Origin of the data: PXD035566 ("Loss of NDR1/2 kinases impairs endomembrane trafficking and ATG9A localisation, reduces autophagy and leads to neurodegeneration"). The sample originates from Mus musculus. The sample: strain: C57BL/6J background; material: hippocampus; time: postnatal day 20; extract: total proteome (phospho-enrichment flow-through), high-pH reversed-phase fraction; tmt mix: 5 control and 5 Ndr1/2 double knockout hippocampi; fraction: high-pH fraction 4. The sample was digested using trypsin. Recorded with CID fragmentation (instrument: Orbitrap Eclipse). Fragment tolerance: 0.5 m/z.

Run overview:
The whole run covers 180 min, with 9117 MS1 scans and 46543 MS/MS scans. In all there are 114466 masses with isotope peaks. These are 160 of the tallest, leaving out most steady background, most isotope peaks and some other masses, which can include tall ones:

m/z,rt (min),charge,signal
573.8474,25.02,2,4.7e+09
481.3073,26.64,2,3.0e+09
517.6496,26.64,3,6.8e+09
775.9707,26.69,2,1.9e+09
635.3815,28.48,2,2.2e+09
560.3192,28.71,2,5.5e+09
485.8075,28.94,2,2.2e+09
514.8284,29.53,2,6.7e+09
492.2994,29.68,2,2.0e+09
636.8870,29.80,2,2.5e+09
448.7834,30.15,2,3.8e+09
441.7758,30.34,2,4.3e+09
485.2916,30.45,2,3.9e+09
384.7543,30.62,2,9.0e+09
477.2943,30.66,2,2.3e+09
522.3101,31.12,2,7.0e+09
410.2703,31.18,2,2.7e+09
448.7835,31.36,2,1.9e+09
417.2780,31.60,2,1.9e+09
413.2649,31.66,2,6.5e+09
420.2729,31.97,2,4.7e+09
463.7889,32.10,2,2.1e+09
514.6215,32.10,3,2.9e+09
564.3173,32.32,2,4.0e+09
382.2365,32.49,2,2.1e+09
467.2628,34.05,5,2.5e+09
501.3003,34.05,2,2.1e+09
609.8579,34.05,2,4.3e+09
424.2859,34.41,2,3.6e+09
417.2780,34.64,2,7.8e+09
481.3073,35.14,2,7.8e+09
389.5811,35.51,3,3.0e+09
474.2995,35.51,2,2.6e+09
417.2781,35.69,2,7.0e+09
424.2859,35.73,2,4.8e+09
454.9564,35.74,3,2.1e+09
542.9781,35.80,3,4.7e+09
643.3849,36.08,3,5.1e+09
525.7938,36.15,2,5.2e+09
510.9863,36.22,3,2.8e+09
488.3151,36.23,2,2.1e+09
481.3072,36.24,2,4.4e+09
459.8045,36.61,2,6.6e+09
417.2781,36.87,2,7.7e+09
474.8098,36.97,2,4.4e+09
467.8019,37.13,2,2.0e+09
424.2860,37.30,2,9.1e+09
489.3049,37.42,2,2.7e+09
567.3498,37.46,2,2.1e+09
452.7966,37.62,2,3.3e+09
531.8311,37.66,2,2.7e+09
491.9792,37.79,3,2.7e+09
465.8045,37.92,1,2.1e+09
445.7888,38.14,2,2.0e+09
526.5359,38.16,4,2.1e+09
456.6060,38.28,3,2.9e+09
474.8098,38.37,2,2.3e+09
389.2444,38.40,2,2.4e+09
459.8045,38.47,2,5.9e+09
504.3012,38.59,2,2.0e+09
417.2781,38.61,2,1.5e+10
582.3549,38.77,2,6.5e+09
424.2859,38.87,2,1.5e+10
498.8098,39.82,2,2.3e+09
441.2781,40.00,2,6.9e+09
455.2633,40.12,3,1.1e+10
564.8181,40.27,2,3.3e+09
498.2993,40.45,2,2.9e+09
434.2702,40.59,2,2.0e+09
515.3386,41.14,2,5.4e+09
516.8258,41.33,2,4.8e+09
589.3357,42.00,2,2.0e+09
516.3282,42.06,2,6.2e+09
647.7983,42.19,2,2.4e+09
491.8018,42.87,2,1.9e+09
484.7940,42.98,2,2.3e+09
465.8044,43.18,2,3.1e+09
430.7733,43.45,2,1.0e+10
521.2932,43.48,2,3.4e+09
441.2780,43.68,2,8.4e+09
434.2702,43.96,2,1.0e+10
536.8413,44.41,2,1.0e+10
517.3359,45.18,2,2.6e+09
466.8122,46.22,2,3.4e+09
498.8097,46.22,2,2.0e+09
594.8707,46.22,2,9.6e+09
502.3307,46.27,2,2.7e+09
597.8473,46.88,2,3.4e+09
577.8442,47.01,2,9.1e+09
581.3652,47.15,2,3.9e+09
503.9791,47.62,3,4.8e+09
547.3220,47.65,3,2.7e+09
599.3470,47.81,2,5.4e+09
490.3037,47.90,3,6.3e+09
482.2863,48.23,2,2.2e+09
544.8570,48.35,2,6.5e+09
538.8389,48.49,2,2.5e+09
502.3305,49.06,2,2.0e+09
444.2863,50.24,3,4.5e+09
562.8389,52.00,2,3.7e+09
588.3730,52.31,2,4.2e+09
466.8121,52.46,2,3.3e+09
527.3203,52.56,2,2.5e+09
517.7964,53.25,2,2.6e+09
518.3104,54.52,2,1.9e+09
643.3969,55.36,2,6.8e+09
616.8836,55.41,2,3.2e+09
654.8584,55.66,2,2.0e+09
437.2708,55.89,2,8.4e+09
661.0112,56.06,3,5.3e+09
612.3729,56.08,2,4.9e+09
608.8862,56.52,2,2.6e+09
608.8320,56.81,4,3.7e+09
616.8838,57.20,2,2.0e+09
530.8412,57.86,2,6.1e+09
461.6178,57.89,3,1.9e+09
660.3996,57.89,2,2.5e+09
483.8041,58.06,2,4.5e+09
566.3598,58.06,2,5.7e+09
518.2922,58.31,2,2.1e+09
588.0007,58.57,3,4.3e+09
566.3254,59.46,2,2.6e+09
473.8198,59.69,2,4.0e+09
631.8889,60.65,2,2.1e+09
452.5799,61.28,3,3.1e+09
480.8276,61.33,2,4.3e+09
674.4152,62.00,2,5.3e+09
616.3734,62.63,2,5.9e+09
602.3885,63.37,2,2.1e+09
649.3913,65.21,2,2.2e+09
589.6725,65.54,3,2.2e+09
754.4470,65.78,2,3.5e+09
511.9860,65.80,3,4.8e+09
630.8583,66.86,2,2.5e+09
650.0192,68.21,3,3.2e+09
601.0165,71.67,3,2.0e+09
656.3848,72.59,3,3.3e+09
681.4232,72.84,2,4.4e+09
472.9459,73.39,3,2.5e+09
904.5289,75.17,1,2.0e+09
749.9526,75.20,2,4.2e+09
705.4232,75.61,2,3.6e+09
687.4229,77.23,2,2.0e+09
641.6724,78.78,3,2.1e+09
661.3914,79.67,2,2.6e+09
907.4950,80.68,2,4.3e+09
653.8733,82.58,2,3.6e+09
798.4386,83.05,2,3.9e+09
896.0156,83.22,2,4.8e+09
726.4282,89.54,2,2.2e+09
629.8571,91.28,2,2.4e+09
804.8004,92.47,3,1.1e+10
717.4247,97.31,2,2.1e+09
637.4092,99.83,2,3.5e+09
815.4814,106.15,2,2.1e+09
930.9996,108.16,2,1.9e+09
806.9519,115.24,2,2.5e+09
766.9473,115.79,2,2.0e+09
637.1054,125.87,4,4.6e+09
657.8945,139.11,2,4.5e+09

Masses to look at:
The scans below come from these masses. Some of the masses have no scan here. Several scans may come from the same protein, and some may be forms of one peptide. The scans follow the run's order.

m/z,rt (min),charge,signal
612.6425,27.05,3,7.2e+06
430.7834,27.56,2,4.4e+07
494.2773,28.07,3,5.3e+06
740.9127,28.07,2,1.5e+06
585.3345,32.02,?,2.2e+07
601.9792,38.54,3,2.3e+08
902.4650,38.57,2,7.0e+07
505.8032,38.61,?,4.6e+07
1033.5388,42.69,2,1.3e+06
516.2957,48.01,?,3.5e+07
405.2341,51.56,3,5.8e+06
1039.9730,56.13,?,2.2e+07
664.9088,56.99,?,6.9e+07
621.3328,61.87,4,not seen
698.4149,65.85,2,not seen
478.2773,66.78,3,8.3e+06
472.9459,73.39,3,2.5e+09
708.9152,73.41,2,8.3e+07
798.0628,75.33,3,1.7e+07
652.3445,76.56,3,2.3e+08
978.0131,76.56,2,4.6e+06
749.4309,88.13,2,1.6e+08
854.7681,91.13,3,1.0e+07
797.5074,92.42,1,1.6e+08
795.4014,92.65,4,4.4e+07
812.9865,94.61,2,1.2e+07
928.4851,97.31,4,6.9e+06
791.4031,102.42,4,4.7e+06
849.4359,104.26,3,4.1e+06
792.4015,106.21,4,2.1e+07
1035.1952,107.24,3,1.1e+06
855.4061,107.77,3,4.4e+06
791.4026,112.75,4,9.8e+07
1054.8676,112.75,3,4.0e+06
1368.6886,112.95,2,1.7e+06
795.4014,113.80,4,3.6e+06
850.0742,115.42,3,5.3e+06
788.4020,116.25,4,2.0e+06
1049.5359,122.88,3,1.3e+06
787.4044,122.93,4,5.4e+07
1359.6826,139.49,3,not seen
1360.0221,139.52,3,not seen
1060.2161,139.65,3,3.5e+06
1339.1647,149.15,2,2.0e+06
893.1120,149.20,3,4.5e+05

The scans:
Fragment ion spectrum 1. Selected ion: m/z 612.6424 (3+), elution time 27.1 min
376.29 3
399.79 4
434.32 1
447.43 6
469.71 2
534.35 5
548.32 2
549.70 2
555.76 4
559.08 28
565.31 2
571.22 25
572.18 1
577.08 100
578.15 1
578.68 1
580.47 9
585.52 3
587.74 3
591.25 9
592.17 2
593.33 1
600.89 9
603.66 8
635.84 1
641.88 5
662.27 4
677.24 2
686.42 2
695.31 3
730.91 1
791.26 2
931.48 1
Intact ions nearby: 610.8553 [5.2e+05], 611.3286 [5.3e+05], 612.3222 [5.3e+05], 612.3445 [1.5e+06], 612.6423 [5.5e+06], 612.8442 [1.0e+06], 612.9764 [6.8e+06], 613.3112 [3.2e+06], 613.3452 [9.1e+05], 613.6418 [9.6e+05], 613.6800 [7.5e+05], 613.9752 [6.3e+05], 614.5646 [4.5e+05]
Annotation:
- y1, 376.29
- y2, 447.43
- y3, 548.32
- y4, 662.27
- b8(2+), 587.74
- b10(2+), 695.31
Top candidate: (tmt)-IHM(diox)GNC(cam)AENTAK(tmt) (very low)
From: Acetyl-CoA acetyltransferase, mitochondrial (Acat1, Q8QZT1), if the peptide is right

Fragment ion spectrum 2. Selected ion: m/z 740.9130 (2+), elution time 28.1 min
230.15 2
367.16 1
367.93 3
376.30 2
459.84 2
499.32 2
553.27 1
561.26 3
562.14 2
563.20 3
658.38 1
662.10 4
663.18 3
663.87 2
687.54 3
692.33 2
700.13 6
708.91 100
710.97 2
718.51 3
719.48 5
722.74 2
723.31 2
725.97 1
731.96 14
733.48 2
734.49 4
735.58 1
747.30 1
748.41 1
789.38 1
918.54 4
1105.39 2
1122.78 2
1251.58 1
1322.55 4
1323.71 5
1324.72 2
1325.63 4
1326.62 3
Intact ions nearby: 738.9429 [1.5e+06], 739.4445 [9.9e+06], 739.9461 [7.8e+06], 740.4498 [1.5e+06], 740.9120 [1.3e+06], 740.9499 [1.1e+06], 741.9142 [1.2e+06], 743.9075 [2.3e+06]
Annotation:
- y1, 376.30
- y6, 918.54
- b3, 563.20
- b4, 692.33
- parent-18(2+), 731.96
Top candidate: (tmt)-AM(ox)DESVARK(tmt) (high)
From: Retinol dehydrogenase 14 (Rdh14, Q9ERI6)

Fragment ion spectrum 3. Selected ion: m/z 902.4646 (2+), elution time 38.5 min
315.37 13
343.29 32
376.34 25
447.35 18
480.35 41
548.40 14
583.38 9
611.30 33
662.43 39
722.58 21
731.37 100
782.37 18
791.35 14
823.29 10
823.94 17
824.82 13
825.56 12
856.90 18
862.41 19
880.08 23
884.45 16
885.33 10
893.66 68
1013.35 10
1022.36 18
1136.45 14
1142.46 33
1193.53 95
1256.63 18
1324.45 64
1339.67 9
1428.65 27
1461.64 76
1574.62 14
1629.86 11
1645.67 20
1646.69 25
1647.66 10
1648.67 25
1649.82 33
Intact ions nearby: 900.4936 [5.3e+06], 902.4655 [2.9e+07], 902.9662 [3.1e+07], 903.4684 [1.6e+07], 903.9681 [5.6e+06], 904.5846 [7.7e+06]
Annotation:
- y1, 376.34
- y2, 447.35
- y3, 548.40
- y4, 662.43
- y5, 791.35
- y6, 862.41
- y7, 1022.36
- y8, 1136.45
- y9, 1193.53
- y10, 1324.45
- y11, 1461.64
- y11(2+), 731.37
- b1, 343.29
- b2, 480.35
- b3, 611.30
- b5, 782.37
- b7, 1013.35
- b8, 1142.46
- b9, 1256.63
- b11, 1428.65
- y11-18(2+), 722.58
- b10-18, 1339.67
- a1, 315.37
- a3, 583.38
- parent-18(2+), 893.66
Top candidate: (tmt)-IHMGNC(cam)AENTAK(tmt) (very high)
From: Acetyl-CoA acetyltransferase, mitochondrial (Acat1, Q8QZT1)

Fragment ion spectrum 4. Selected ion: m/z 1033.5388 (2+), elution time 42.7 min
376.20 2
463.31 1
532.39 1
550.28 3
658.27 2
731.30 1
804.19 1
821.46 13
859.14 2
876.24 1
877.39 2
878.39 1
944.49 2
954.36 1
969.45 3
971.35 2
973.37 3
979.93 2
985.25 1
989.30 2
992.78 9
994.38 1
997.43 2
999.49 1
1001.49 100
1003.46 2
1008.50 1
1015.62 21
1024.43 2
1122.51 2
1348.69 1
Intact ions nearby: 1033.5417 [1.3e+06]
Annotation:
- y1, 376.20
- y8, 1122.51
Top candidate: (tmt)-RGQM(ox)PENPYSEVGK(tmt) (high)
From: SH3 and multiple ankyrin repeat domains protein 2 (Shank2, Q80Z38)

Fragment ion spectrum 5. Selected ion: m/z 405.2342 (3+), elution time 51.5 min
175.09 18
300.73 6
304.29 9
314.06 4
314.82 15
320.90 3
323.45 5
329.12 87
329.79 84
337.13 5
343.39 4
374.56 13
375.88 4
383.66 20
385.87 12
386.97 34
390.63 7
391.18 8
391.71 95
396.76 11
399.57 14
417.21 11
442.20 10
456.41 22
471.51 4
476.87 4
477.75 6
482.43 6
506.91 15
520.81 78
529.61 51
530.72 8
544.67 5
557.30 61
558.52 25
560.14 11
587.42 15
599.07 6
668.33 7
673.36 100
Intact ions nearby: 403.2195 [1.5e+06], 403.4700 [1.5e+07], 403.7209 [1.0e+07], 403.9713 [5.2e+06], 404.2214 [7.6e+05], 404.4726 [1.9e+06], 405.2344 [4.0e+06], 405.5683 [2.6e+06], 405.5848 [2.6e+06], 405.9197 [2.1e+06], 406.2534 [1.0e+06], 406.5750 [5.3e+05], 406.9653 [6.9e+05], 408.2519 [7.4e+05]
Annotation:
- y1, 175.09
- y5(2+), 386.97
- b3, 557.30
- y2-17, 314.06
- b1 or y4(2+), 329.12
- b2 or b5(2+), 442.20
Top candidate: (tmt)-VLDYYRR (high)
From: Vacuolar protein sorting-associated protein 33A (Vps33a, Q9D2N9)

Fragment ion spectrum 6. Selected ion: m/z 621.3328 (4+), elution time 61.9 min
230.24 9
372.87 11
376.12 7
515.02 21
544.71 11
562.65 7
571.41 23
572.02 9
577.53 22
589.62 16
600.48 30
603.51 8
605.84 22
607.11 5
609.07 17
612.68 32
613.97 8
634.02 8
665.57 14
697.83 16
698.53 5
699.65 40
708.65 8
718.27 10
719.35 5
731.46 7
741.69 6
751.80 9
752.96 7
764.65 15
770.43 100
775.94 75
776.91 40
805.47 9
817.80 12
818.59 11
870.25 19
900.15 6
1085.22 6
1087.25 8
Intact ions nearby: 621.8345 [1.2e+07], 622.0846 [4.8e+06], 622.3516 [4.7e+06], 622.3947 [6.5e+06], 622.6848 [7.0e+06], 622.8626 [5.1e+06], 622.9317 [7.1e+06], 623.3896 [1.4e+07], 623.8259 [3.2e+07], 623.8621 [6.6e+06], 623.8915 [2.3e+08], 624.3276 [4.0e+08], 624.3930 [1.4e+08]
Annotation:
- y4(2+), 372.87
- y7(2+), 544.71
- y8(2+), 609.07
- y9(2+), 665.57
- y12(2+), 817.80
- b8(2+), 577.53
- b9(2+), 634.02
- b10(2+), 697.83
- b11(2+), 741.69
- b12(2+), 805.47
- b13(2+), 870.25
- b14(3+), 699.65
- b16(3+), 770.43
- b4-17, 718.27
- b4-17 13C, 719.35
Top candidate: (tmt)-ERYGISSMIQSQEK(tmt)PDR (very high)
From: Aspartate--tRNA ligase, cytoplasmic (Dars1, Q922B2)

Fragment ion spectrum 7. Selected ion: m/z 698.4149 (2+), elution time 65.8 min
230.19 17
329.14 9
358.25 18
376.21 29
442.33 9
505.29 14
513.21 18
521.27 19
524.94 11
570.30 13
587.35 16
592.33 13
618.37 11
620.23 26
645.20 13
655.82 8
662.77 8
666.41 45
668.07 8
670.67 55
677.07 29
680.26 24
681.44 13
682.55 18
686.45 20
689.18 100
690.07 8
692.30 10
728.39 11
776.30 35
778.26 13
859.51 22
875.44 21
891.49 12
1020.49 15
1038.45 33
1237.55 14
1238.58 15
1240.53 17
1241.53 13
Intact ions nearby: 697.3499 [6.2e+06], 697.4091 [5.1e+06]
Annotation:
- y1, 376.21
- y2, 505.29
- y3, 618.37
- y5, 776.30
- y6, 875.44
- y7, 1038.45
- b1, 358.25
- b2, 521.27
- b3, 620.23
- b5, 778.26
- b6, 891.49
- b7, 1020.49
- a3, 592.33
Top candidate: (tmt)-QYVSAIEK(tmt) (very high)
From: Coiled-coil domain-containing protein 91 (Ccdc91, Q9D8L5)

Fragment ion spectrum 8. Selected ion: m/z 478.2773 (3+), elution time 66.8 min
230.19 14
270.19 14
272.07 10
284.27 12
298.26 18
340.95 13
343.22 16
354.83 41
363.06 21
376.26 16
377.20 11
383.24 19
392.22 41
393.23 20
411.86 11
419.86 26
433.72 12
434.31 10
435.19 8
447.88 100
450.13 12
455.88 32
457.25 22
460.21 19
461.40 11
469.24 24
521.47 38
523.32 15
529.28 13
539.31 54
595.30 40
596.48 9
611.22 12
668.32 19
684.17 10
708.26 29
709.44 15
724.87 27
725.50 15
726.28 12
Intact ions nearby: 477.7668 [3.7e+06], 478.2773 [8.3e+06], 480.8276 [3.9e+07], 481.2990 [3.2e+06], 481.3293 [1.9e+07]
Annotation: -
Top candidate: not identified

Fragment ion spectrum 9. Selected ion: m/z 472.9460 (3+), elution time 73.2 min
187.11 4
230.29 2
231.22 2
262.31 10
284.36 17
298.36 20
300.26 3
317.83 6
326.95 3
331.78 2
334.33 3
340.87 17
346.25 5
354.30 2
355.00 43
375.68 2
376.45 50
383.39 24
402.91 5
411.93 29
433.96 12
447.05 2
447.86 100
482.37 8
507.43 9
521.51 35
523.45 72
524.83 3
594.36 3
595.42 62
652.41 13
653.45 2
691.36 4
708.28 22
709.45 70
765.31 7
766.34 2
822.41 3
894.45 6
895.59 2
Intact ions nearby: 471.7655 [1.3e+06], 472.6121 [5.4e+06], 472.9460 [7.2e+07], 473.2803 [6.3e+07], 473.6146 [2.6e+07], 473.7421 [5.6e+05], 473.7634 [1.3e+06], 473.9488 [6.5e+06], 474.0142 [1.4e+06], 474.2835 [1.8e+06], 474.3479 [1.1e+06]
Annotation:
- y1, 376.45
- y2, 523.45
- y2(2+), 262.31
- y3, 652.41
- y3(2+), 326.95
- y4, 709.45
- y5, 822.41
- y5(2+), 411.93
- b2, 482.37
- b3, 595.42
- b3(2+), 298.36
- b4, 708.28
- b4(2+), 355.00
- b5, 765.31
- b5(2+), 383.39
- b6, 894.45
- b6(2+), 447.86
- b7(2+), 521.51
- y5-18(2+), 402.91
- y3 13C, 653.45
- b5 13C, 766.34
- b6 13C, 895.59
Top candidate: (tmt)-HDIIGEFK(tmt) (very high)
From: Synaptotagmin-1 (Syt1, P46096)

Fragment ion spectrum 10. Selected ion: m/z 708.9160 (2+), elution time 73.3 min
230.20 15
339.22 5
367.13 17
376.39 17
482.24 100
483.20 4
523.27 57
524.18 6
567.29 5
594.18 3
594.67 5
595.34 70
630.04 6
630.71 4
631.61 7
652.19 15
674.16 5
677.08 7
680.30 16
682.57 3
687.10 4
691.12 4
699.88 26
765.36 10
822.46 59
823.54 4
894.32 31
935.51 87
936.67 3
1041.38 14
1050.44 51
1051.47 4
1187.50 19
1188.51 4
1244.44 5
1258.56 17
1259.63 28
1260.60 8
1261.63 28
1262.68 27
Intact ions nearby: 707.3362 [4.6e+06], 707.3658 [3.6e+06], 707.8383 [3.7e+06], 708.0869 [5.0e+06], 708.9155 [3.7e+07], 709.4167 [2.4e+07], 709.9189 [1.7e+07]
Same neutral mass as scan 9, in a different charge state and at about the same time. Recurring here: that scan's b2, b3, b5, b6, y1, y2, y3 and y5.
Annotation:
- y1, 376.39
- y2, 523.27
- y3, 652.19
- y5, 822.46
- y6, 935.51
- y7, 1050.44
- b1, 367.13
- b2, 482.24
- b3, 595.34
- b5, 765.36
- b6, 894.32
- b7, 1041.38
- a1, 339.22
- a3, 567.29
- a4, 680.30
- parent-18(2+), 699.88
- b2 13C, 483.20
- y2 13C, 524.18
- y5 13C, 823.54
- y6 13C, 936.67
- y7 13C, 1051.47
Top candidate: (tmt)-HDIIGEFK(tmt) (very high)
From: Synaptotagmin-1 (Syt1, P46096)

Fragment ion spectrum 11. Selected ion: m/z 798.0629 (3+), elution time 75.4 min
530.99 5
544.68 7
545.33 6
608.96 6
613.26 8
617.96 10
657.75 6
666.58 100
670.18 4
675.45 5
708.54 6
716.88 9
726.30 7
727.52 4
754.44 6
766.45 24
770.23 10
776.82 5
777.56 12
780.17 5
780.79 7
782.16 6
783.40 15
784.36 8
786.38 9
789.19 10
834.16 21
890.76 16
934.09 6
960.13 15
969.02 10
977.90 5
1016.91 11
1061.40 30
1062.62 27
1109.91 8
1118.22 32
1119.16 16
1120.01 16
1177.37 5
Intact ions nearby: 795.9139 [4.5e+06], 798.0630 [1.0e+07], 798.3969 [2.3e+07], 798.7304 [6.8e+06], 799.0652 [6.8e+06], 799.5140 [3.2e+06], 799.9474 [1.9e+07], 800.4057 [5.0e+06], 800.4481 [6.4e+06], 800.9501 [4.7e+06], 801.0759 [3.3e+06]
Annotation:
- y5, 613.26
- y6, 726.30
- y9, 1061.40
- y17(2+), 1016.91
- b4, 675.45
- b7(2+), 544.68
- b8(2+), 608.96
- b9(2+), 666.58
- b10(2+), 716.88
- b12(2+), 834.16
- b13(2+), 890.76
- b14(2+), 934.09
- b17(2+), 1109.91
Top candidate: (tmt)-MNISRQEQDTYALSSYTR (very high)
From: Acetyl-CoA acetyltransferase, mitochondrial (Acat1, Q8QZT1)

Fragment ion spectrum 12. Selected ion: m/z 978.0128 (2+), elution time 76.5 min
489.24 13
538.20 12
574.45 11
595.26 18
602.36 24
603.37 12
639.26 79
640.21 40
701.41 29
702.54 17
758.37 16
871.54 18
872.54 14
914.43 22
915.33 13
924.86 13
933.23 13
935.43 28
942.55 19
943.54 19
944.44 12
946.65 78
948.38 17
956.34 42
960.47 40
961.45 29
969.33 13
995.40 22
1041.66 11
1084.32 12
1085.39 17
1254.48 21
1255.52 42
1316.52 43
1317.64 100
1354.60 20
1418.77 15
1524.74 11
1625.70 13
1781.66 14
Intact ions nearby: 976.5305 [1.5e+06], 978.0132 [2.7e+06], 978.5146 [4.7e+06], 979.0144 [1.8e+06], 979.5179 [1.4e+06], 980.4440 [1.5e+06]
Annotation:
- y4, 538.20
- y5, 639.26
- y7, 914.43
- y9, 1084.32
- y11, 1254.48
- b3, 489.24
- b4, 602.36
- b5, 701.41
- b6, 758.37
- b7, 871.54
- b8, 942.55
- b9, 1041.66
- b11, 1316.52
- y8-18, 995.40
- a4, 574.45
- b4 13C, 603.37
- y5 13C, 640.21
- b5 13C, 702.54
- y7 13C, 915.33
Top candidate: (tmt)-TTGLVGLAVC(cam)DTPHER (very high)
From: NADH dehydrogenase [ubiquinone] 1 alpha subcomplex subunit 5 (Ndufa5, Q9CPP6)

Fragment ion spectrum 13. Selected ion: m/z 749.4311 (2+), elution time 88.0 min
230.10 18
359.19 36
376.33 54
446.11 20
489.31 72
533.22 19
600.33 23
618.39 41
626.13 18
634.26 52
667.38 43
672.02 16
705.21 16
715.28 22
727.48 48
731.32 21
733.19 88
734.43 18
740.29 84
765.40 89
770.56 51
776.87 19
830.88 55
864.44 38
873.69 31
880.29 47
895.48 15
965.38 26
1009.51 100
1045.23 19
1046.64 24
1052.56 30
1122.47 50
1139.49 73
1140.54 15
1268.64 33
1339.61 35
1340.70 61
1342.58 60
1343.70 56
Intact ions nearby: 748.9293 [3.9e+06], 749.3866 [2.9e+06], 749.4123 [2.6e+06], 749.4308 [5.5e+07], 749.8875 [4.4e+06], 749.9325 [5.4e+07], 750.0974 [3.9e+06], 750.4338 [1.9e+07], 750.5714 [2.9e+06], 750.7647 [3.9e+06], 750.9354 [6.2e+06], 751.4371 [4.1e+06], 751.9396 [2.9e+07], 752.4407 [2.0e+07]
Annotation:
- y1, 376.33
- y2, 489.31
- y3, 618.39
- y4, 765.40
- y5, 864.44
- y6, 965.38
- y7, 1052.56
- y8, 1139.49
- b1, 359.19
- b2, 446.11
- b3, 533.22
- b4, 634.26
- b5, 733.19
- b6, 880.29
- b7, 1009.51
- b8, 1122.47
- y3-18, 600.33
- b5-18, 715.28
- parent-18(2+), 740.29
- y8 13C, 1140.54
Top candidate: (tmt)-ESSTVFELK(tmt) (very high)
From: Elongin-B (Elob, P62869)

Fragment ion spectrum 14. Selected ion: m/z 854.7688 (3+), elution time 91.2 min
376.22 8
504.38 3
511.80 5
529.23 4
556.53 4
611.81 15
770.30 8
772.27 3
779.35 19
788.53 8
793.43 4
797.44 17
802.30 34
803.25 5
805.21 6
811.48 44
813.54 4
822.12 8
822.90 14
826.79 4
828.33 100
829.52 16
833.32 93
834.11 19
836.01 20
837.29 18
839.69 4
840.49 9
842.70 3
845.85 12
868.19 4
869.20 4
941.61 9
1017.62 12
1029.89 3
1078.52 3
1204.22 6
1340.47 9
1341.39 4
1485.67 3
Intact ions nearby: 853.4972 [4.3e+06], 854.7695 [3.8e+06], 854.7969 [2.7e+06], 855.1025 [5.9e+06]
Annotation:
- y1, 376.22
- y2, 504.38
- y5, 828.33
- y6, 941.61
- y7, 1078.52
- y9(2+), 611.81
- b5, 869.20
- b9, 1340.47
- b12(2+), 811.48
- b13(2+), 868.19
- b16(2+), 1029.89
- b12-18(2+), 802.30
- y5 13C, 829.52
- b9 13C, 1341.39
Top candidate: (tmt)-ETFM(ox)DNEIDGSHLPNLQK(tmt) (high)
From: SH3 and multiple ankyrin repeat domains protein 2 (Shank2, Q80Z38)

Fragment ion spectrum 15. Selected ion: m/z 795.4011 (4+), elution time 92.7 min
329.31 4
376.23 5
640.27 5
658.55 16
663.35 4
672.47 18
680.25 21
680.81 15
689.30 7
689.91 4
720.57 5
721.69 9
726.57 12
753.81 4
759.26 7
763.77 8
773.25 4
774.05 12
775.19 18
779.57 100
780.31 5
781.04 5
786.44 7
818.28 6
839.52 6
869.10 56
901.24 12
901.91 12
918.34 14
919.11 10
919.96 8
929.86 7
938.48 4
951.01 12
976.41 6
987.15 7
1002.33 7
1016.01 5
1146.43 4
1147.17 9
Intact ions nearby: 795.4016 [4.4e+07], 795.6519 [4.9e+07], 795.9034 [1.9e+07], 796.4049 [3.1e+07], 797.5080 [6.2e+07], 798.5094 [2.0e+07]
Annotation:
- y1, 376.23
- y4, 663.35
- y9(2+), 689.30
- y11(2+), 818.28
- y12(2+), 869.10
- y13(2+), 918.34
- y14(2+), 987.15
- y14(3+), 658.55
- y16(3+), 726.57
- y17(2+), 1146.43
- y22(3+), 951.01
- b1, 329.31
- b10(2+), 672.47
- b11(2+), 721.69
- b14(2+), 901.91
- b12-18(2+) or b12-17(2+), 763.77
Top candidate: (tmt)-VPM(ox)NTVDFGHVTEEW(ox)RDLQSAEK(tmt) (moderate); or (tmt)-VP(ox)MNTVDFGHVTEEW(ox)RDLQSAEK(tmt) (very low)
These differ only in where the modification sits.
From: Synaptotagmin-1 (Syt1, P46096), if the peptide is right

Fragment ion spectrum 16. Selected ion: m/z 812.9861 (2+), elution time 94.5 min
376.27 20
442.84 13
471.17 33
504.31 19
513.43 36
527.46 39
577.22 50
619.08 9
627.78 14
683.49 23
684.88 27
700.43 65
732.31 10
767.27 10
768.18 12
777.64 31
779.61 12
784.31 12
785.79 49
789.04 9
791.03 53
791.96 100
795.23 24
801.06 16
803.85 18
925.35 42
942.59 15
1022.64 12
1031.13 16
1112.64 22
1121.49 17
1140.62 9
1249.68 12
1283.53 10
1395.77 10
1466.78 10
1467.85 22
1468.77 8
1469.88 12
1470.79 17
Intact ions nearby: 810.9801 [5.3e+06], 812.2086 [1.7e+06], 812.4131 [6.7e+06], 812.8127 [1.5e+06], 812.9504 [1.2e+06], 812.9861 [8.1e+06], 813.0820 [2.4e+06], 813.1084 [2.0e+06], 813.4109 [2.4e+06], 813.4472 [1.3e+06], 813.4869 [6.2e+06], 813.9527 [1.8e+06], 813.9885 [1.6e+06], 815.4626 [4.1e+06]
Annotation:
- y1, 376.27
- y3, 504.31
- y5, 700.43
- y7, 942.59
- y9, 1112.64
- b3, 513.43
- b7, 925.35
- b8, 1022.64
- b9, 1121.49
- b11, 1249.68
- b5 or y5-17, 683.49
- parent-18(2+), 803.85
Top candidate: (tmt)-PGEGLELPVGAK(tmt) (very high)
From: SH3 and multiple ankyrin repeat domains protein 2 (Shank2, Q80Z38)

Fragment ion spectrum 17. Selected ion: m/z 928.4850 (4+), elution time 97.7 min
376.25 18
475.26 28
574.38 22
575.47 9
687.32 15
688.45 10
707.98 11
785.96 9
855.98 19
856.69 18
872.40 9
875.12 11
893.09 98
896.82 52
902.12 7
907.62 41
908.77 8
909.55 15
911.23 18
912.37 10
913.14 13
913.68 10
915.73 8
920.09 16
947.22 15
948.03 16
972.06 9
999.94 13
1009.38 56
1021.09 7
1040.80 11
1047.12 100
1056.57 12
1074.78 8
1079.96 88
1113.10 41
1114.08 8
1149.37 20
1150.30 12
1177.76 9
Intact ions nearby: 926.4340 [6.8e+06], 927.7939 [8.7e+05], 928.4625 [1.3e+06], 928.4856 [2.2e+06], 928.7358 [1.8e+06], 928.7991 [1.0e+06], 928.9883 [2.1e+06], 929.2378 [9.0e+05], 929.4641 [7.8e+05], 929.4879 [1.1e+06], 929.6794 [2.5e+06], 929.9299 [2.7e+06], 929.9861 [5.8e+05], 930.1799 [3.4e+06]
Annotation:
- y1, 376.25
- y2, 475.26
- y3, 574.38
- y4, 687.32
- y6, 872.40
- y12(2+), 707.98
- y24(3+), 909.55
- b16(2+), 1021.09
- b17(2+), 1056.57
- b20(2+), 1149.37
- b21(2+), 1177.76
- b24(3+), 875.12
- b26(3+), 947.22
- y3 13C, 575.47
Top candidate: (tmt)-ARAEEAAGQLRQELC(cam)QAGGAGPDGTDGQLVVK(tmt) (high)
From: Retinol dehydrogenase 14 (Rdh14, Q9ERI6)

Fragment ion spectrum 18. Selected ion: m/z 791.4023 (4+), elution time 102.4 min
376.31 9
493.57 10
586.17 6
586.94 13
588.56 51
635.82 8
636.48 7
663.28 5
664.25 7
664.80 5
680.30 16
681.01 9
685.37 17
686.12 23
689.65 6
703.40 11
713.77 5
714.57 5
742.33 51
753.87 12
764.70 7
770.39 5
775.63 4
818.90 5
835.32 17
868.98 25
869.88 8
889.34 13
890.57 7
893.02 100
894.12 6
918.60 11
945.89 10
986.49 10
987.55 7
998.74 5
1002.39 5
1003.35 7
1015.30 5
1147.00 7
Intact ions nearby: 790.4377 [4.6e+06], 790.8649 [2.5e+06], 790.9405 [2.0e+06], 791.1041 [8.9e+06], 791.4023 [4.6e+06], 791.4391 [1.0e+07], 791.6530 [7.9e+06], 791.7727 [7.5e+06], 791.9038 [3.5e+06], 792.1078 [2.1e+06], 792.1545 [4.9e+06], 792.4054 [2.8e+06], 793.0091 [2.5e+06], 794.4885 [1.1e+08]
Annotation:
- y1, 376.31
- y4, 663.28
- y8(2+), 588.56
- y9(2+), 689.65
- y12(2+), 868.98
- y13(2+), 918.60
- y22(3+), 945.89
- b7, 986.49
- b10(2+), 664.25
- b11(2+), 713.77
- b14(2+), 893.02
- y10(2+) or b17(3+), 753.87
- b7 13C, 987.55
Top candidate: (tmt)-VPMNTVDFGHVTEEW(ox)RDLQSAEK(tmt) (moderate)
From: Synaptotagmin-1 (Syt1, P46096), if the peptide is right

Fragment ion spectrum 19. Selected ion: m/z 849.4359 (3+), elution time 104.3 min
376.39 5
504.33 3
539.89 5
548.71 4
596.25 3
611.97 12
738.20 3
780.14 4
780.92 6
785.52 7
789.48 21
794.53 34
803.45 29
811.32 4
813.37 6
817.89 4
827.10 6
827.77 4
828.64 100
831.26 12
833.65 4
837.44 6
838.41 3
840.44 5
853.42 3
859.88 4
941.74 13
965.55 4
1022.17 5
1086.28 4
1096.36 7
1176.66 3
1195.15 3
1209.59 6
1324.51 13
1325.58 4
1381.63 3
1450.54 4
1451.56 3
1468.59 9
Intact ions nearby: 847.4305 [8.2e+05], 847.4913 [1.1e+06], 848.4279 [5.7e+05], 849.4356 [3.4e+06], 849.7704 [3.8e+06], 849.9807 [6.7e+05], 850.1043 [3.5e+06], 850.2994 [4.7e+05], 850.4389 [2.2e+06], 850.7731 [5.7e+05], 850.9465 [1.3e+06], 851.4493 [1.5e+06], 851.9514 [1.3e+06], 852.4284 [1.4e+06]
Compared with scan 14, the neutral mass is about 16.00 Da lighter. The peaks in common include scan 14's y1, y2, y5, y6 and y9(2+). Moved by the same mass, divided by the ion's charge: that scan's b5 to 853.42, b9 to 1324.51, b12(2+) to 803.45, b13(2+) to 859.88, b16(2+) to 1022.17.
Annotation:
- y1, 376.39
- y2, 504.33
- y5, 828.64
- y6, 941.74
- y7(2+), 539.89
- y9(2+), 611.97
- b4, 738.20
- b5, 853.42
- b7, 1096.36
- b8, 1209.59
- b9, 1324.51
- b10, 1381.63
- b11, 1468.59
- b12(2+), 803.45
- b13(2+), 859.88
- b15(2+), 965.55
- b16(2+), 1022.17
- b12-18(2+), 794.53
- b9 13C, 1325.58
Top candidate: (tmt)-ETFMDNEIDGSHLPNLQK(tmt) (very high)
From: SH3 and multiple ankyrin repeat domains protein 2 (Shank2, Q80Z38)

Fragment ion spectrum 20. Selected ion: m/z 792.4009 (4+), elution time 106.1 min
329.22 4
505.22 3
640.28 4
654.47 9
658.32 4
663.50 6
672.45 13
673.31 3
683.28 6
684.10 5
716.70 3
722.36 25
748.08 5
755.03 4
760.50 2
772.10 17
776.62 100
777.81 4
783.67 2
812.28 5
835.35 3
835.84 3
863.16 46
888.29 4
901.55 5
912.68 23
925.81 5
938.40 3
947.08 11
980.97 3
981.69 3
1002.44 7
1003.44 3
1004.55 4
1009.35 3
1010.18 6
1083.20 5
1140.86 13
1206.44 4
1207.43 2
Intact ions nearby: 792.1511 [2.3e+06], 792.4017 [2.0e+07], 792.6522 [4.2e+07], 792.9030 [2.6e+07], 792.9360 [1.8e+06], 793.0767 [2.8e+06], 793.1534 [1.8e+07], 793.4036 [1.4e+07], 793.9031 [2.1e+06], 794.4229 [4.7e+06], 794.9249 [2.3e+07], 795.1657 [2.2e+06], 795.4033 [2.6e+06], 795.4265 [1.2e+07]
Annotation:
- y2, 505.22
- y4, 663.50
- y10(2+), 748.08
- y11(2+), 812.28
- y12(2+), 863.16
- y13(2+), 912.68
- y14(2+), 980.97
- y14(3+), 654.47
- y16(2+), 1083.20
- y17(2+), 1140.86
- y22(3+), 947.08
- b1, 329.22
- b7, 1002.44
- b9, 1206.44
- b10(2+), 672.45
- b12(2+), 772.10
- b14(2+), 901.55
- b11(2+) or y16(3+), 722.36
- b7 13C, 1003.44
- b9 13C, 1207.43
Top candidate: (tmt)-VPM(ox)NTVDFGHVTEEW(kyn)RDLQSAEK(tmt) (moderate); or (tmt)-VP(ox)MNTVDFGHVTEEW(kyn)RDLQSAEK(tmt) (very low)
These differ only in where the modification sits.
From: Synaptotagmin-1 (Syt1, P46096), if the peptide is right

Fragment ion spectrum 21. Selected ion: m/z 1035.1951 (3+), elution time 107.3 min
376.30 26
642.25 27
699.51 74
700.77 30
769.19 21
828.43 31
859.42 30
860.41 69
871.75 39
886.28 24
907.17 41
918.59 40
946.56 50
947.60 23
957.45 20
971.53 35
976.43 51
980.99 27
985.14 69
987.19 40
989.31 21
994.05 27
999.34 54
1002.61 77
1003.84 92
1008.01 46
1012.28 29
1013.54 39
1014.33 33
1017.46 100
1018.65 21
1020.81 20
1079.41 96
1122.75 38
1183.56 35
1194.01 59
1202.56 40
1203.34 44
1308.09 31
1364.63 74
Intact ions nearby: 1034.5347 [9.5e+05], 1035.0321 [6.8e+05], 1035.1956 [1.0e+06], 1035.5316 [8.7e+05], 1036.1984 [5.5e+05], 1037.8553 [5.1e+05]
Annotation:
- y1, 376.30
- y4, 699.51
- y5, 859.42
- y6, 946.56
- y7, 1017.46
- y16(2+), 1012.28
- b13(2+), 871.75
- b14(2+), 907.17
- b15(2+), 987.19
- b17(2+), 1079.41
- b18(2+), 1122.75
- b19(2+), 1202.56
- b21(2+), 1308.09
- b22(2+), 1364.63
- y6 13C, 947.60
- y7 13C, 1018.65
Top candidate: (tmt)-HVVQEEEDVQTAM(ox)AC(cam)LASC(cam)PLLK(tmt) as its M+1 isotope (high)
From: Vacuolar protein sorting-associated protein 18 homolog (Vps18, Q8R307)

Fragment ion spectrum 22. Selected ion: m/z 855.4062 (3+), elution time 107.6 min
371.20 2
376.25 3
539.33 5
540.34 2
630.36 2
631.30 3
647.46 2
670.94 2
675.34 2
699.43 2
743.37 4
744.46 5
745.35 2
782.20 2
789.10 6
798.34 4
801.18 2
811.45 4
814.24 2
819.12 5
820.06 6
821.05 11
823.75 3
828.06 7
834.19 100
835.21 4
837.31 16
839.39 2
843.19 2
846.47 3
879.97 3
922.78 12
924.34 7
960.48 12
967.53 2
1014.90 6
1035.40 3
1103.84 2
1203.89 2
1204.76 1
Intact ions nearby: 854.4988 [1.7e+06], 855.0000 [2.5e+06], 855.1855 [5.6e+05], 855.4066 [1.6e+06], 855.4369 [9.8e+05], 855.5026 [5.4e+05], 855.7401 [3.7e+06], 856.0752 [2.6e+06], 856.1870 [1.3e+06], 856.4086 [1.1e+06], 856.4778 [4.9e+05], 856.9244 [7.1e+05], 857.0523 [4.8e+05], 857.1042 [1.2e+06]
Annotation:
- y6, 631.30
- y14(2+), 821.05
- b6, 924.34
- b12(2+), 846.47
- b14(2+), 967.53
- b12-18(2+), 837.31
Top candidate: (tmt)-QSNSYDMFM(ox)RGEEILSGAQR (low); or (tmt)-QSNSYDM(ox)FMRGEEILSGAQR (low)
These differ only in where the modification sits.
From: Aspartate--tRNA ligase, cytoplasmic (Dars1, Q922B2)

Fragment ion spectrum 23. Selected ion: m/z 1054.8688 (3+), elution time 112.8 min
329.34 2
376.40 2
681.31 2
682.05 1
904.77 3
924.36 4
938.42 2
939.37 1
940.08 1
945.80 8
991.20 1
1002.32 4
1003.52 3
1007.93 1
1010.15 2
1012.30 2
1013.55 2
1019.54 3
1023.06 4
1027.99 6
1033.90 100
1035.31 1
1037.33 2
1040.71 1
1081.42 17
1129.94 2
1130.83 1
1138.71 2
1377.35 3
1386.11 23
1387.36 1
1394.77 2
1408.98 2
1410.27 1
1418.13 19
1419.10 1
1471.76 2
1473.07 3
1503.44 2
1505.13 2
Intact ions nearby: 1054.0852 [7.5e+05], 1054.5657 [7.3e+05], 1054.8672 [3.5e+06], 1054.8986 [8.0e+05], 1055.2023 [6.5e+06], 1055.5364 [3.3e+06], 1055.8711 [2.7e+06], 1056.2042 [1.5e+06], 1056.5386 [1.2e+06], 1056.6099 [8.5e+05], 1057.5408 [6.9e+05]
Annotation:
- y6, 904.77
- y7, 1019.54
- y16(2+), 1081.42
- y22(2+), 1418.13
- y22(3+), 945.80
- b1, 329.34
- y22-18(2+), 1408.98
- b22-17(2+), 1386.11
Top candidate: (tmt)-VPM(ox)NTVDFGHVTEEWRDLQSAEK(tmt) (high)
From: Synaptotagmin-1 (Syt1, P46096)

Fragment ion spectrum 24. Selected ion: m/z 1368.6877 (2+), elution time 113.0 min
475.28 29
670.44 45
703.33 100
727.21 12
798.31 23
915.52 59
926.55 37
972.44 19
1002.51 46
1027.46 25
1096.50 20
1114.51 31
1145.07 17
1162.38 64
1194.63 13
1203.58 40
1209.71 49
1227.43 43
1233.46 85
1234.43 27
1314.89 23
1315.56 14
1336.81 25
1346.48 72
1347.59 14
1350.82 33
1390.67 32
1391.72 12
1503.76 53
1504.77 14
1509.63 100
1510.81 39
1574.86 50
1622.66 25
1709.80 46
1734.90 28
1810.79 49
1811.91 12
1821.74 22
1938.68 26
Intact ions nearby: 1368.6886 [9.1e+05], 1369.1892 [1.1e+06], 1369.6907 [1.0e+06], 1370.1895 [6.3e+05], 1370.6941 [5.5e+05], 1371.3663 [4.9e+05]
Annotation:
- y5, 475.28
- y7, 703.33
- y9, 915.52
- y10, 1002.51
- y11, 1162.38
- y12, 1233.46
- y13, 1346.48
- y14, 1509.63
- y15, 1622.66
- y16, 1709.80
- y17, 1810.79
- y18, 1938.68
- y23(2+), 1203.58
- b4, 670.44
- b5, 727.21
- b6, 798.31
- b7, 926.55
- b8, 1027.46
- b9, 1114.51
- b10, 1227.43
- b11, 1390.67
- b12, 1503.76
- b13, 1574.86
- b14, 1734.90
- b15, 1821.74
- y23-18(2+), 1194.63
- b9-18, 1096.50
- b10-18, 1209.71
- y12 13C, 1234.43
- y13 13C, 1347.59
- b11 13C, 1391.72
- b12 13C, 1504.77
- y14 13C, 1510.81
- y17 13C, 1811.91
Top candidate: (tmt)-TPLEGAQTSIYLAC(cam)SPDVEGVSGR (very high)
From: Retinol dehydrogenase 14 (Rdh14, Q9ERI6)

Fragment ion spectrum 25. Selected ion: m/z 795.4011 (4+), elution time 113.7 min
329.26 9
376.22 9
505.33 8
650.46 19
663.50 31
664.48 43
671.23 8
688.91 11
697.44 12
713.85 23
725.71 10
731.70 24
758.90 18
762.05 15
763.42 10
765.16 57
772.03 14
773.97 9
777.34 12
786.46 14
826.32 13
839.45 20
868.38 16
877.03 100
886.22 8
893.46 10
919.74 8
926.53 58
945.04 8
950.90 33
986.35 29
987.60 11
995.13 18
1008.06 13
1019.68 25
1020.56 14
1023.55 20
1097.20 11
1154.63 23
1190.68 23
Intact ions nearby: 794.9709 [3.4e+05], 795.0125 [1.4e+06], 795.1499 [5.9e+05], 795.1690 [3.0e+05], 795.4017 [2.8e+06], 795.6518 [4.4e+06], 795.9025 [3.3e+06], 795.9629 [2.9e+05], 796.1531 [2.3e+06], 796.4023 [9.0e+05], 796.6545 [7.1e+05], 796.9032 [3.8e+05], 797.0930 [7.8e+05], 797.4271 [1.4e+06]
Compared with scan 23, the neutral mass is about 15.99 Da heavier. The peaks in common include scan 23's b1 and y7. Moved by the same mass, divided by the ion's charge: that scan's y22(3+) to 950.90.
Annotation:
- y1, 376.22
- y2, 505.33
- y4, 663.50
- y7, 1019.68
- y9(2+), 697.44
- y10(2+), 762.05
- y11(2+), 826.32
- y12(2+), 877.03
- y13(2+), 926.53
- y14(2+), 995.13
- y15(2+), 1023.55
- y16(2+), 1097.20
- y17(2+), 1154.63
- y22(3+), 950.90
- b1, 329.26
- b9, 1190.68
- b10(2+), 664.48
- b11(2+), 713.85
- b14(2+), 893.46
- y7 13C, 1020.56
Top candidate: (tmt)-VPMNTVDFGHVTEEW(diox)RDLQSAEK(tmt) (high)
From: Synaptotagmin-1 (Syt1, P46096)

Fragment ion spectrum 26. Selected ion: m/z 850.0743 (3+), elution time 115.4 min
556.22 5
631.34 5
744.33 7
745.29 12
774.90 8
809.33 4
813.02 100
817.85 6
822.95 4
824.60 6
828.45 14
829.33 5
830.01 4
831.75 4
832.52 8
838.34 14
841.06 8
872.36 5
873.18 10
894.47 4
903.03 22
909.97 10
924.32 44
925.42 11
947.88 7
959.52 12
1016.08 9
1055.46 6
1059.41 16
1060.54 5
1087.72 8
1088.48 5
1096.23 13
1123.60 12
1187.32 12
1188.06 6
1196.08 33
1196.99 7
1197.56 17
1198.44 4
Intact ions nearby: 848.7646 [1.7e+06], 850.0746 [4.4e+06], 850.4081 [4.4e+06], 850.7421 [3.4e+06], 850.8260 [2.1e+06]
Annotation:
- y6, 631.34
- y7, 744.33
- y8, 873.18
- y14(2+), 813.02
- y19(2+), 1096.23
- b5, 809.33
- b6, 924.32
- b7, 1055.46
- b10(2+), 745.29
- b12(2+), 838.34
- b13(2+), 903.03
- b14(2+), 959.52
- b15(2+), 1016.08
- b18(2+), 1123.60
- b19(2+), 1187.32
- y11-18, 1197.56
- y10 or b16(2+), 1059.41
- b17(2+) or y19-17(2+), 1087.72
- b6 13C, 925.42
- y11-18 13C, 1198.44
Top candidate: (tmt)-QSNSYDMFMRGEEILSGAQR (very high)
From: Aspartate--tRNA ligase, cytoplasmic (Dars1, Q922B2)

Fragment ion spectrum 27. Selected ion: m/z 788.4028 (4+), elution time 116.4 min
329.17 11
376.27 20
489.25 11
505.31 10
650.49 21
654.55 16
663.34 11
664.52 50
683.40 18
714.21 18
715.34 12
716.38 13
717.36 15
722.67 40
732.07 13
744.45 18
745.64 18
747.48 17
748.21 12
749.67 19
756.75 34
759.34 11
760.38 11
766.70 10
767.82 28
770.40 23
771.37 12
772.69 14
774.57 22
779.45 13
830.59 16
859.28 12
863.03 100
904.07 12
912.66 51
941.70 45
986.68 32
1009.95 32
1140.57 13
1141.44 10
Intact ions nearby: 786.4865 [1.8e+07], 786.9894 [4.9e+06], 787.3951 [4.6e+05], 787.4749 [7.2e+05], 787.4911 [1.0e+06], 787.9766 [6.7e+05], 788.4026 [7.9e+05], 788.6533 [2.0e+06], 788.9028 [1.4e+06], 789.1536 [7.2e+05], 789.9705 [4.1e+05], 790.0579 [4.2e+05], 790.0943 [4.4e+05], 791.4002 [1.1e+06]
Relative to scan 25, this peptide measures about 27.99 Da lighter. Shared peaks include that scan's b1, b10(2+), b11(2+), y1, y2 and y4. Shifted by that mass, divided by the ion's charge: scan 25's y10(2+) to 748.21, y12(2+) to 863.03, y13(2+) to 912.66, y15(2+) to 1009.95, y17(2+) to 1140.57.
Annotation:
- y1, 376.27
- y2, 505.31
- y4, 663.34
- y10(2+), 748.21
- y12(2+), 863.03
- y13(2+), 912.66
- y15(2+), 1009.95
- y16(3+), 722.67
- y17(2+), 1140.57
- y22(3+), 941.70
- b1, 329.17
- b5, 772.69
- b7, 986.68
- b10(2+), 664.52
- b11(2+), 714.21
- y5-17, 774.57
- b4-17 or y14(3+), 654.55
Top candidate: (tmt)-VPMNTVDFGHVTEEW(kyn)RDLQSAEK(tmt) (moderate)
From: Synaptotagmin-1 (Syt1, P46096), if the peptide is right

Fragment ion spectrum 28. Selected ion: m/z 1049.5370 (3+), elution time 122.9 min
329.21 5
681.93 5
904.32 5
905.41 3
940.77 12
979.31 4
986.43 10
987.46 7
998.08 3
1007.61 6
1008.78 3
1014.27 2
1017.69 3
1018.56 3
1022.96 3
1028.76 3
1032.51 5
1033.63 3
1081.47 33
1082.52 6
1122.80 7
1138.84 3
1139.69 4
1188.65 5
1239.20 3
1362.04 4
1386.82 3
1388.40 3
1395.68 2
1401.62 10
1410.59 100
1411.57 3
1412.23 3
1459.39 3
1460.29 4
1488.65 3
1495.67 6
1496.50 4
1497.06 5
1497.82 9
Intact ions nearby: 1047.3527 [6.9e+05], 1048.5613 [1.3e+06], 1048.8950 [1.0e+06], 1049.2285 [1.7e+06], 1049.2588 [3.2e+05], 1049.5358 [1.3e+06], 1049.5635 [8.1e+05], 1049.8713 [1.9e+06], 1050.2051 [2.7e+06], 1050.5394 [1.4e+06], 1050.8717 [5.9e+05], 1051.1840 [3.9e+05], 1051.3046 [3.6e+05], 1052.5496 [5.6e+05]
Compared with scan 23, this peptide measures about 16.00 Da lighter. The peaks in common include scan 23's b1, y6 and y16(2+).
Annotation:
- y6, 904.32
- y15(2+), 1007.61
- y16(2+), 1081.47
- y17(2+), 1138.84
- b1, 329.21
- y22-17(2+), 1401.62
- b7 or b15(2+), 986.43
- y6 13C, 905.41
Top candidate: (tmt)-VPMNTVDFGHVTEEWRDLQSAEK(tmt) (high)
From: Synaptotagmin-1 (Syt1, P46096)

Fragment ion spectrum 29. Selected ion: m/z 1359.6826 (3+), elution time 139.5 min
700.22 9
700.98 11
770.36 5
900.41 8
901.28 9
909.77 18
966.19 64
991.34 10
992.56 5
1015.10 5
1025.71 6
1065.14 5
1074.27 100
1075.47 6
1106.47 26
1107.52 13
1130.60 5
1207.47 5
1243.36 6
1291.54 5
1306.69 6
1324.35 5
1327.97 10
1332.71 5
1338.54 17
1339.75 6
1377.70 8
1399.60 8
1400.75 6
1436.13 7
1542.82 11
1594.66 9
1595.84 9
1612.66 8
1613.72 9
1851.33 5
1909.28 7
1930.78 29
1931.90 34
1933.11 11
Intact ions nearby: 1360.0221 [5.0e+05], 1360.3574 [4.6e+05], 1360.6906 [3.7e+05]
Annotation:
- y9, 991.34
- y10, 1106.47
- y11, 1207.47
- y12, 1306.69
- y19(2+), 1025.71
- y20(2+), 1074.27
- y21(2+), 1130.60
- y24(2+), 1291.54
- b9, 1399.60
- b9(2+), 700.22
- b13(2+), 909.77
- b14, 1930.78
- b14(2+), 966.19
- b23(2+), 1436.13
- b31(2+), 1851.33
- b13-18(2+), 900.41
- y13 or b22-17(2+), 1377.70
- y10 13C, 1107.52
- b9 13C, 1400.75
- b14 13C, 1931.90
Top candidate: (tmt)-K(tmt)PAGISNC(cam)LPSSFLPPPESFDAVTDSGIEEVDSR (high)
From: SH3 and multiple ankyrin repeat domains protein 2 (Shank2, Q80Z38)

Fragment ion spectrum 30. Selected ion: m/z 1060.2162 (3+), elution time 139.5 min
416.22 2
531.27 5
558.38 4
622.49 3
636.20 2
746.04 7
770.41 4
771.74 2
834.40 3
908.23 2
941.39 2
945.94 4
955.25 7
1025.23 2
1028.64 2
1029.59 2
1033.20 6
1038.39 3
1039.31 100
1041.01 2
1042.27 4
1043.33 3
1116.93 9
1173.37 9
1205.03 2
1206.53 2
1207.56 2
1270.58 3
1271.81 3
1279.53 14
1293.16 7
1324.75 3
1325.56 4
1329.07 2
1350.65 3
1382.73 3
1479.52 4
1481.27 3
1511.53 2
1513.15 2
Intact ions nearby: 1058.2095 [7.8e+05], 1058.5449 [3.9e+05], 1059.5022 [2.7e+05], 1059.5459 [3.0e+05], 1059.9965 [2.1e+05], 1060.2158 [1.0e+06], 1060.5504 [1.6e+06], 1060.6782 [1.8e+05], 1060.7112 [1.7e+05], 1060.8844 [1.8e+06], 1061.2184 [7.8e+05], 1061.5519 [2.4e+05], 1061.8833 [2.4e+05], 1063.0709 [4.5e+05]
Annotation:
- y3, 622.49
- y5, 834.40
- y9, 1270.58
- y21(2+), 1324.75
- b2, 416.22
- b3, 531.27
- b6, 908.23
- b11(2+), 746.04
- b15(2+), 955.25
- b18(2+), 1116.93
- b21(2+), 1279.53
- b15-18(2+), 945.94
- b19(2+) or y8, 1173.37
Top candidate: (tmt)-ADDTFEALRIEPFSSPPELPDVM(ox)K(tmt) (high)
From: Elongin-B (Elob, P62869)

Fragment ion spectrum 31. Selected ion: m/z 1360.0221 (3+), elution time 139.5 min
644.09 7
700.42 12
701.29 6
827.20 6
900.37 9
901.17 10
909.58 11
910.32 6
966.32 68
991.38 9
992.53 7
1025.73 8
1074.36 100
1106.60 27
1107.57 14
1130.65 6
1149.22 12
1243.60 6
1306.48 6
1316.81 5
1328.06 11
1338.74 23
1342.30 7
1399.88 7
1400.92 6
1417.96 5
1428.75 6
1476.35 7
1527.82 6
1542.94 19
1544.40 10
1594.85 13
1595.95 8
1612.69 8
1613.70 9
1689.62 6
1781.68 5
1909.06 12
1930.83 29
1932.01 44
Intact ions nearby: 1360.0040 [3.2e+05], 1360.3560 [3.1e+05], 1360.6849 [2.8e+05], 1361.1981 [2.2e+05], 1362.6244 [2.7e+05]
Annotation:
- y9, 991.38
- y10, 1106.60
- y12, 1306.48
- y19(2+), 1025.73
- y20(2+), 1074.36
- y21(2+), 1130.65
- y27(2+), 1476.35
- b8(2+), 644.09
- b9, 1399.88
- b9(2+), 700.42
- b13(2+), 909.58
- b14, 1930.83
- b14(2+), 966.32
- y9 13C, 992.53
- y10 13C, 1107.57
- b9 13C, 1400.92
Top candidate: (tmt)-K(tmt)PAGISNC(cam)LPSSFLPPPESFDAVTDSGIEEVDSR as its M+1 isotope (high)
From: SH3 and multiple ankyrin repeat domains protein 2 (Shank2, Q80Z38)

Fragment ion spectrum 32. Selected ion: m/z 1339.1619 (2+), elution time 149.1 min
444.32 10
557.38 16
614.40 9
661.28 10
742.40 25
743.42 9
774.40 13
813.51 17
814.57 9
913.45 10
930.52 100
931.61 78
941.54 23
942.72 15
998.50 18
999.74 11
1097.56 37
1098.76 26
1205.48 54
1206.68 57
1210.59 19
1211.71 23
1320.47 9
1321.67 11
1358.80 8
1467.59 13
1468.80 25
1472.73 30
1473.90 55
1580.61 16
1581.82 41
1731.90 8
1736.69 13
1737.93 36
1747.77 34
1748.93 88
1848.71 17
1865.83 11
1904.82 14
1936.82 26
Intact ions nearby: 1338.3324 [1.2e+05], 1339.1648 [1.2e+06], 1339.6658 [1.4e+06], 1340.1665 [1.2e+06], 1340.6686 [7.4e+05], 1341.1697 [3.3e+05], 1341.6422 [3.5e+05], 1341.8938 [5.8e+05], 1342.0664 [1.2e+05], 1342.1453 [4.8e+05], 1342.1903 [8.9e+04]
Annotation:
- y5, 661.28
- y6, 774.40
- y8, 930.52
- y10, 1205.48
- y11, 1320.47
- y12, 1467.59
- y13, 1580.61
- y15, 1736.69
- b2, 444.32
- b3, 557.38
- b4, 614.40
- b5, 742.40
- b6, 813.51
- b7, 941.54
- b8, 998.50
- b9, 1097.56
- b10, 1210.59
- b12, 1472.73
- b14, 1747.77
- a7 or y8-17, 913.45
- b5 13C, 743.42
- b6 13C, 814.57
- b7 13C, 942.72
Top candidate: (tmt)-DVLGQAQGVLFDC(cam)DGVLWNGER (very high)
From: Chronophin (Pdxp, P60487)

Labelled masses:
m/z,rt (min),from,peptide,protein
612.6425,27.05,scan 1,(tmt)-IHM(diox)GNC(cam)AENTAK(tmt) (only a guess),"Acat1, if the peptide is right"
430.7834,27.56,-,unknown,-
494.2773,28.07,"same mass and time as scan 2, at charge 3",(tmt)-AM(ox)DESVARK(tmt),Rdh14
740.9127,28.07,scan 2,(tmt)-AM(ox)DESVARK(tmt),Rdh14
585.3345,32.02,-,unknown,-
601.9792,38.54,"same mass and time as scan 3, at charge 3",(tmt)-IHMGNC(cam)AENTAK(tmt),Acat1
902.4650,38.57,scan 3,(tmt)-IHMGNC(cam)AENTAK(tmt),Acat1
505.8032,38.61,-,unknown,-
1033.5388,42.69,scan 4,(tmt)-RGQM(ox)PENPYSEVGK(tmt),Shank2
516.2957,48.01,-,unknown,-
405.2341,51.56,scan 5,(tmt)-VLDYYRR,Vps33a
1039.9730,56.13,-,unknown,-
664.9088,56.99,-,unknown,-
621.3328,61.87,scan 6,(tmt)-ERYGISSMIQSQEK(tmt)PDR,Dars1
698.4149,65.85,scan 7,(tmt)-QYVSAIEK(tmt),Ccdc91
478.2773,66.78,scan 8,unknown,-
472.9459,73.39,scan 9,(tmt)-HDIIGEFK(tmt),Syt1
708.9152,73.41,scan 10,(tmt)-HDIIGEFK(tmt),Syt1
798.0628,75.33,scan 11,(tmt)-MNISRQEQDTYALSSYTR,Acat1
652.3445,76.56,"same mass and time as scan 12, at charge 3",(tmt)-TTGLVGLAVC(cam)DTPHER,Ndufa5
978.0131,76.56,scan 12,(tmt)-TTGLVGLAVC(cam)DTPHER,Ndufa5
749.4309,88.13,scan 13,(tmt)-ESSTVFELK(tmt),Elob
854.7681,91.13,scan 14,(tmt)-ETFM(ox)DNEIDGSHLPNLQK(tmt),Shank2
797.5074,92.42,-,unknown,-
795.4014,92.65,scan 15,(tmt)-VPM(ox)NTVDFGHVTEEW(ox)RDLQSAEK(tmt) (uncertain),"Syt1, if the peptide is right"
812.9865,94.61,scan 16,(tmt)-PGEGLELPVGAK(tmt),Shank2
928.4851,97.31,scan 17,(tmt)-ARAEEAAGQLRQELC(cam)QAGGAGPDGTDGQLVVK(tmt),Rdh14
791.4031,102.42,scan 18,(tmt)-VPMNTVDFGHVTEEW(ox)RDLQSAEK(tmt) (uncertain),"Syt1, if the peptide is right"
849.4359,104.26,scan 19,(tmt)-ETFMDNEIDGSHLPNLQK(tmt),Shank2
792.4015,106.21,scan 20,(tmt)-VPM(ox)NTVDFGHVTEEW(kyn)RDLQSAEK(tmt) (uncertain),"Syt1, if the peptide is right"
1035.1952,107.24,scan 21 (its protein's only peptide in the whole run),(tmt)-HVVQEEEDVQTAM(ox)AC(cam)LASC(cam)PLLK(tmt) as its M+1 isotope,Vps18 (rests on one peptide)
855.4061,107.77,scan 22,(tmt)-QSNSYDMFM(ox)RGEEILSGAQR (site uncertain),Dars1
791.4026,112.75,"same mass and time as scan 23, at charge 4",(tmt)-VPM(ox)NTVDFGHVTEEWRDLQSAEK(tmt),Syt1
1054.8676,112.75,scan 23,(tmt)-VPM(ox)NTVDFGHVTEEWRDLQSAEK(tmt),Syt1
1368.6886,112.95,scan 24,(tmt)-TPLEGAQTSIYLAC(cam)SPDVEGVSGR,Rdh14
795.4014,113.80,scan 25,(tmt)-VPMNTVDFGHVTEEW(diox)RDLQSAEK(tmt),Syt1
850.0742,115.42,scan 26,(tmt)-QSNSYDMFMRGEEILSGAQR,Dars1
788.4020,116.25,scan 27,(tmt)-VPMNTVDFGHVTEEW(kyn)RDLQSAEK(tmt) (uncertain),"Syt1, if the peptide is right"
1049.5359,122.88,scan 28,(tmt)-VPMNTVDFGHVTEEWRDLQSAEK(tmt),Syt1
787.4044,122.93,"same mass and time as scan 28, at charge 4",(tmt)-VPMNTVDFGHVTEEWRDLQSAEK(tmt),Syt1
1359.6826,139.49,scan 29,(tmt)-K(tmt)PAGISNC(cam)LPSSFLPPPESFDAVTDSGIEEVDSR,Shank2
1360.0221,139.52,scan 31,(tmt)-K(tmt)PAGISNC(cam)LPSSFLPPPESFDAVTDSGIEEVDSR as its M+1 isotope,Shank2
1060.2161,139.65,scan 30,(tmt)-ADDTFEALRIEPFSSPPELPDVM(ox)K(tmt),Elob
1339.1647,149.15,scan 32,(tmt)-DVLGQAQGVLFDC(cam)DGVLWNGER,Pdxp
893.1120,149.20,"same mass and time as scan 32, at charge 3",(tmt)-DVLGQAQGVLFDC(cam)DGVLWNGER,Pdxp

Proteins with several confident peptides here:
- Scans 2, 17 and 24: 3 peptides of Retinol dehydrogenase 14 (Rdh14, Q9ERI6). These scans cover residues 79-110, 276-299 and 313-321 of its 334 residues.
- Scans 3 and 11: 2 peptides of Acetyl-CoA acetyltransferase, mitochondrial (Acat1, Q8QZT1). These scans cover residues 188-199 and 201-218 of its 424 residues. Scan 1 may belong here too.
- Scans 4, 14, 16, 19, 29 and 31: 4 peptides of SH3 and multiple ankyrin repeat domains protein 2 (Shank2, Q80Z38). These scans cover residues 607-620, 1089-1122, 1267-1278 and 1432-1449 of its 1476 residues.
- Scans 6, 22 and 26: 2 peptides of Aspartate--tRNA ligase, cytoplasmic (Dars1, Q922B2). These scans cover residues 27-43 and 412-431 of its 501 residues.
- Scans 9, 10, 23, 25 and 28: 2 peptides of Synaptotagmin-1 (Syt1, P46096). These scans cover residues 237-267 of its 421 residues. Scans 15, 18, 20 and 27 may belong here too.
- Scans 13 and 30: 2 peptides of Elongin-B (Elob, P62869). These scans cover residues 20-28 and 81-104 of its 118 residues.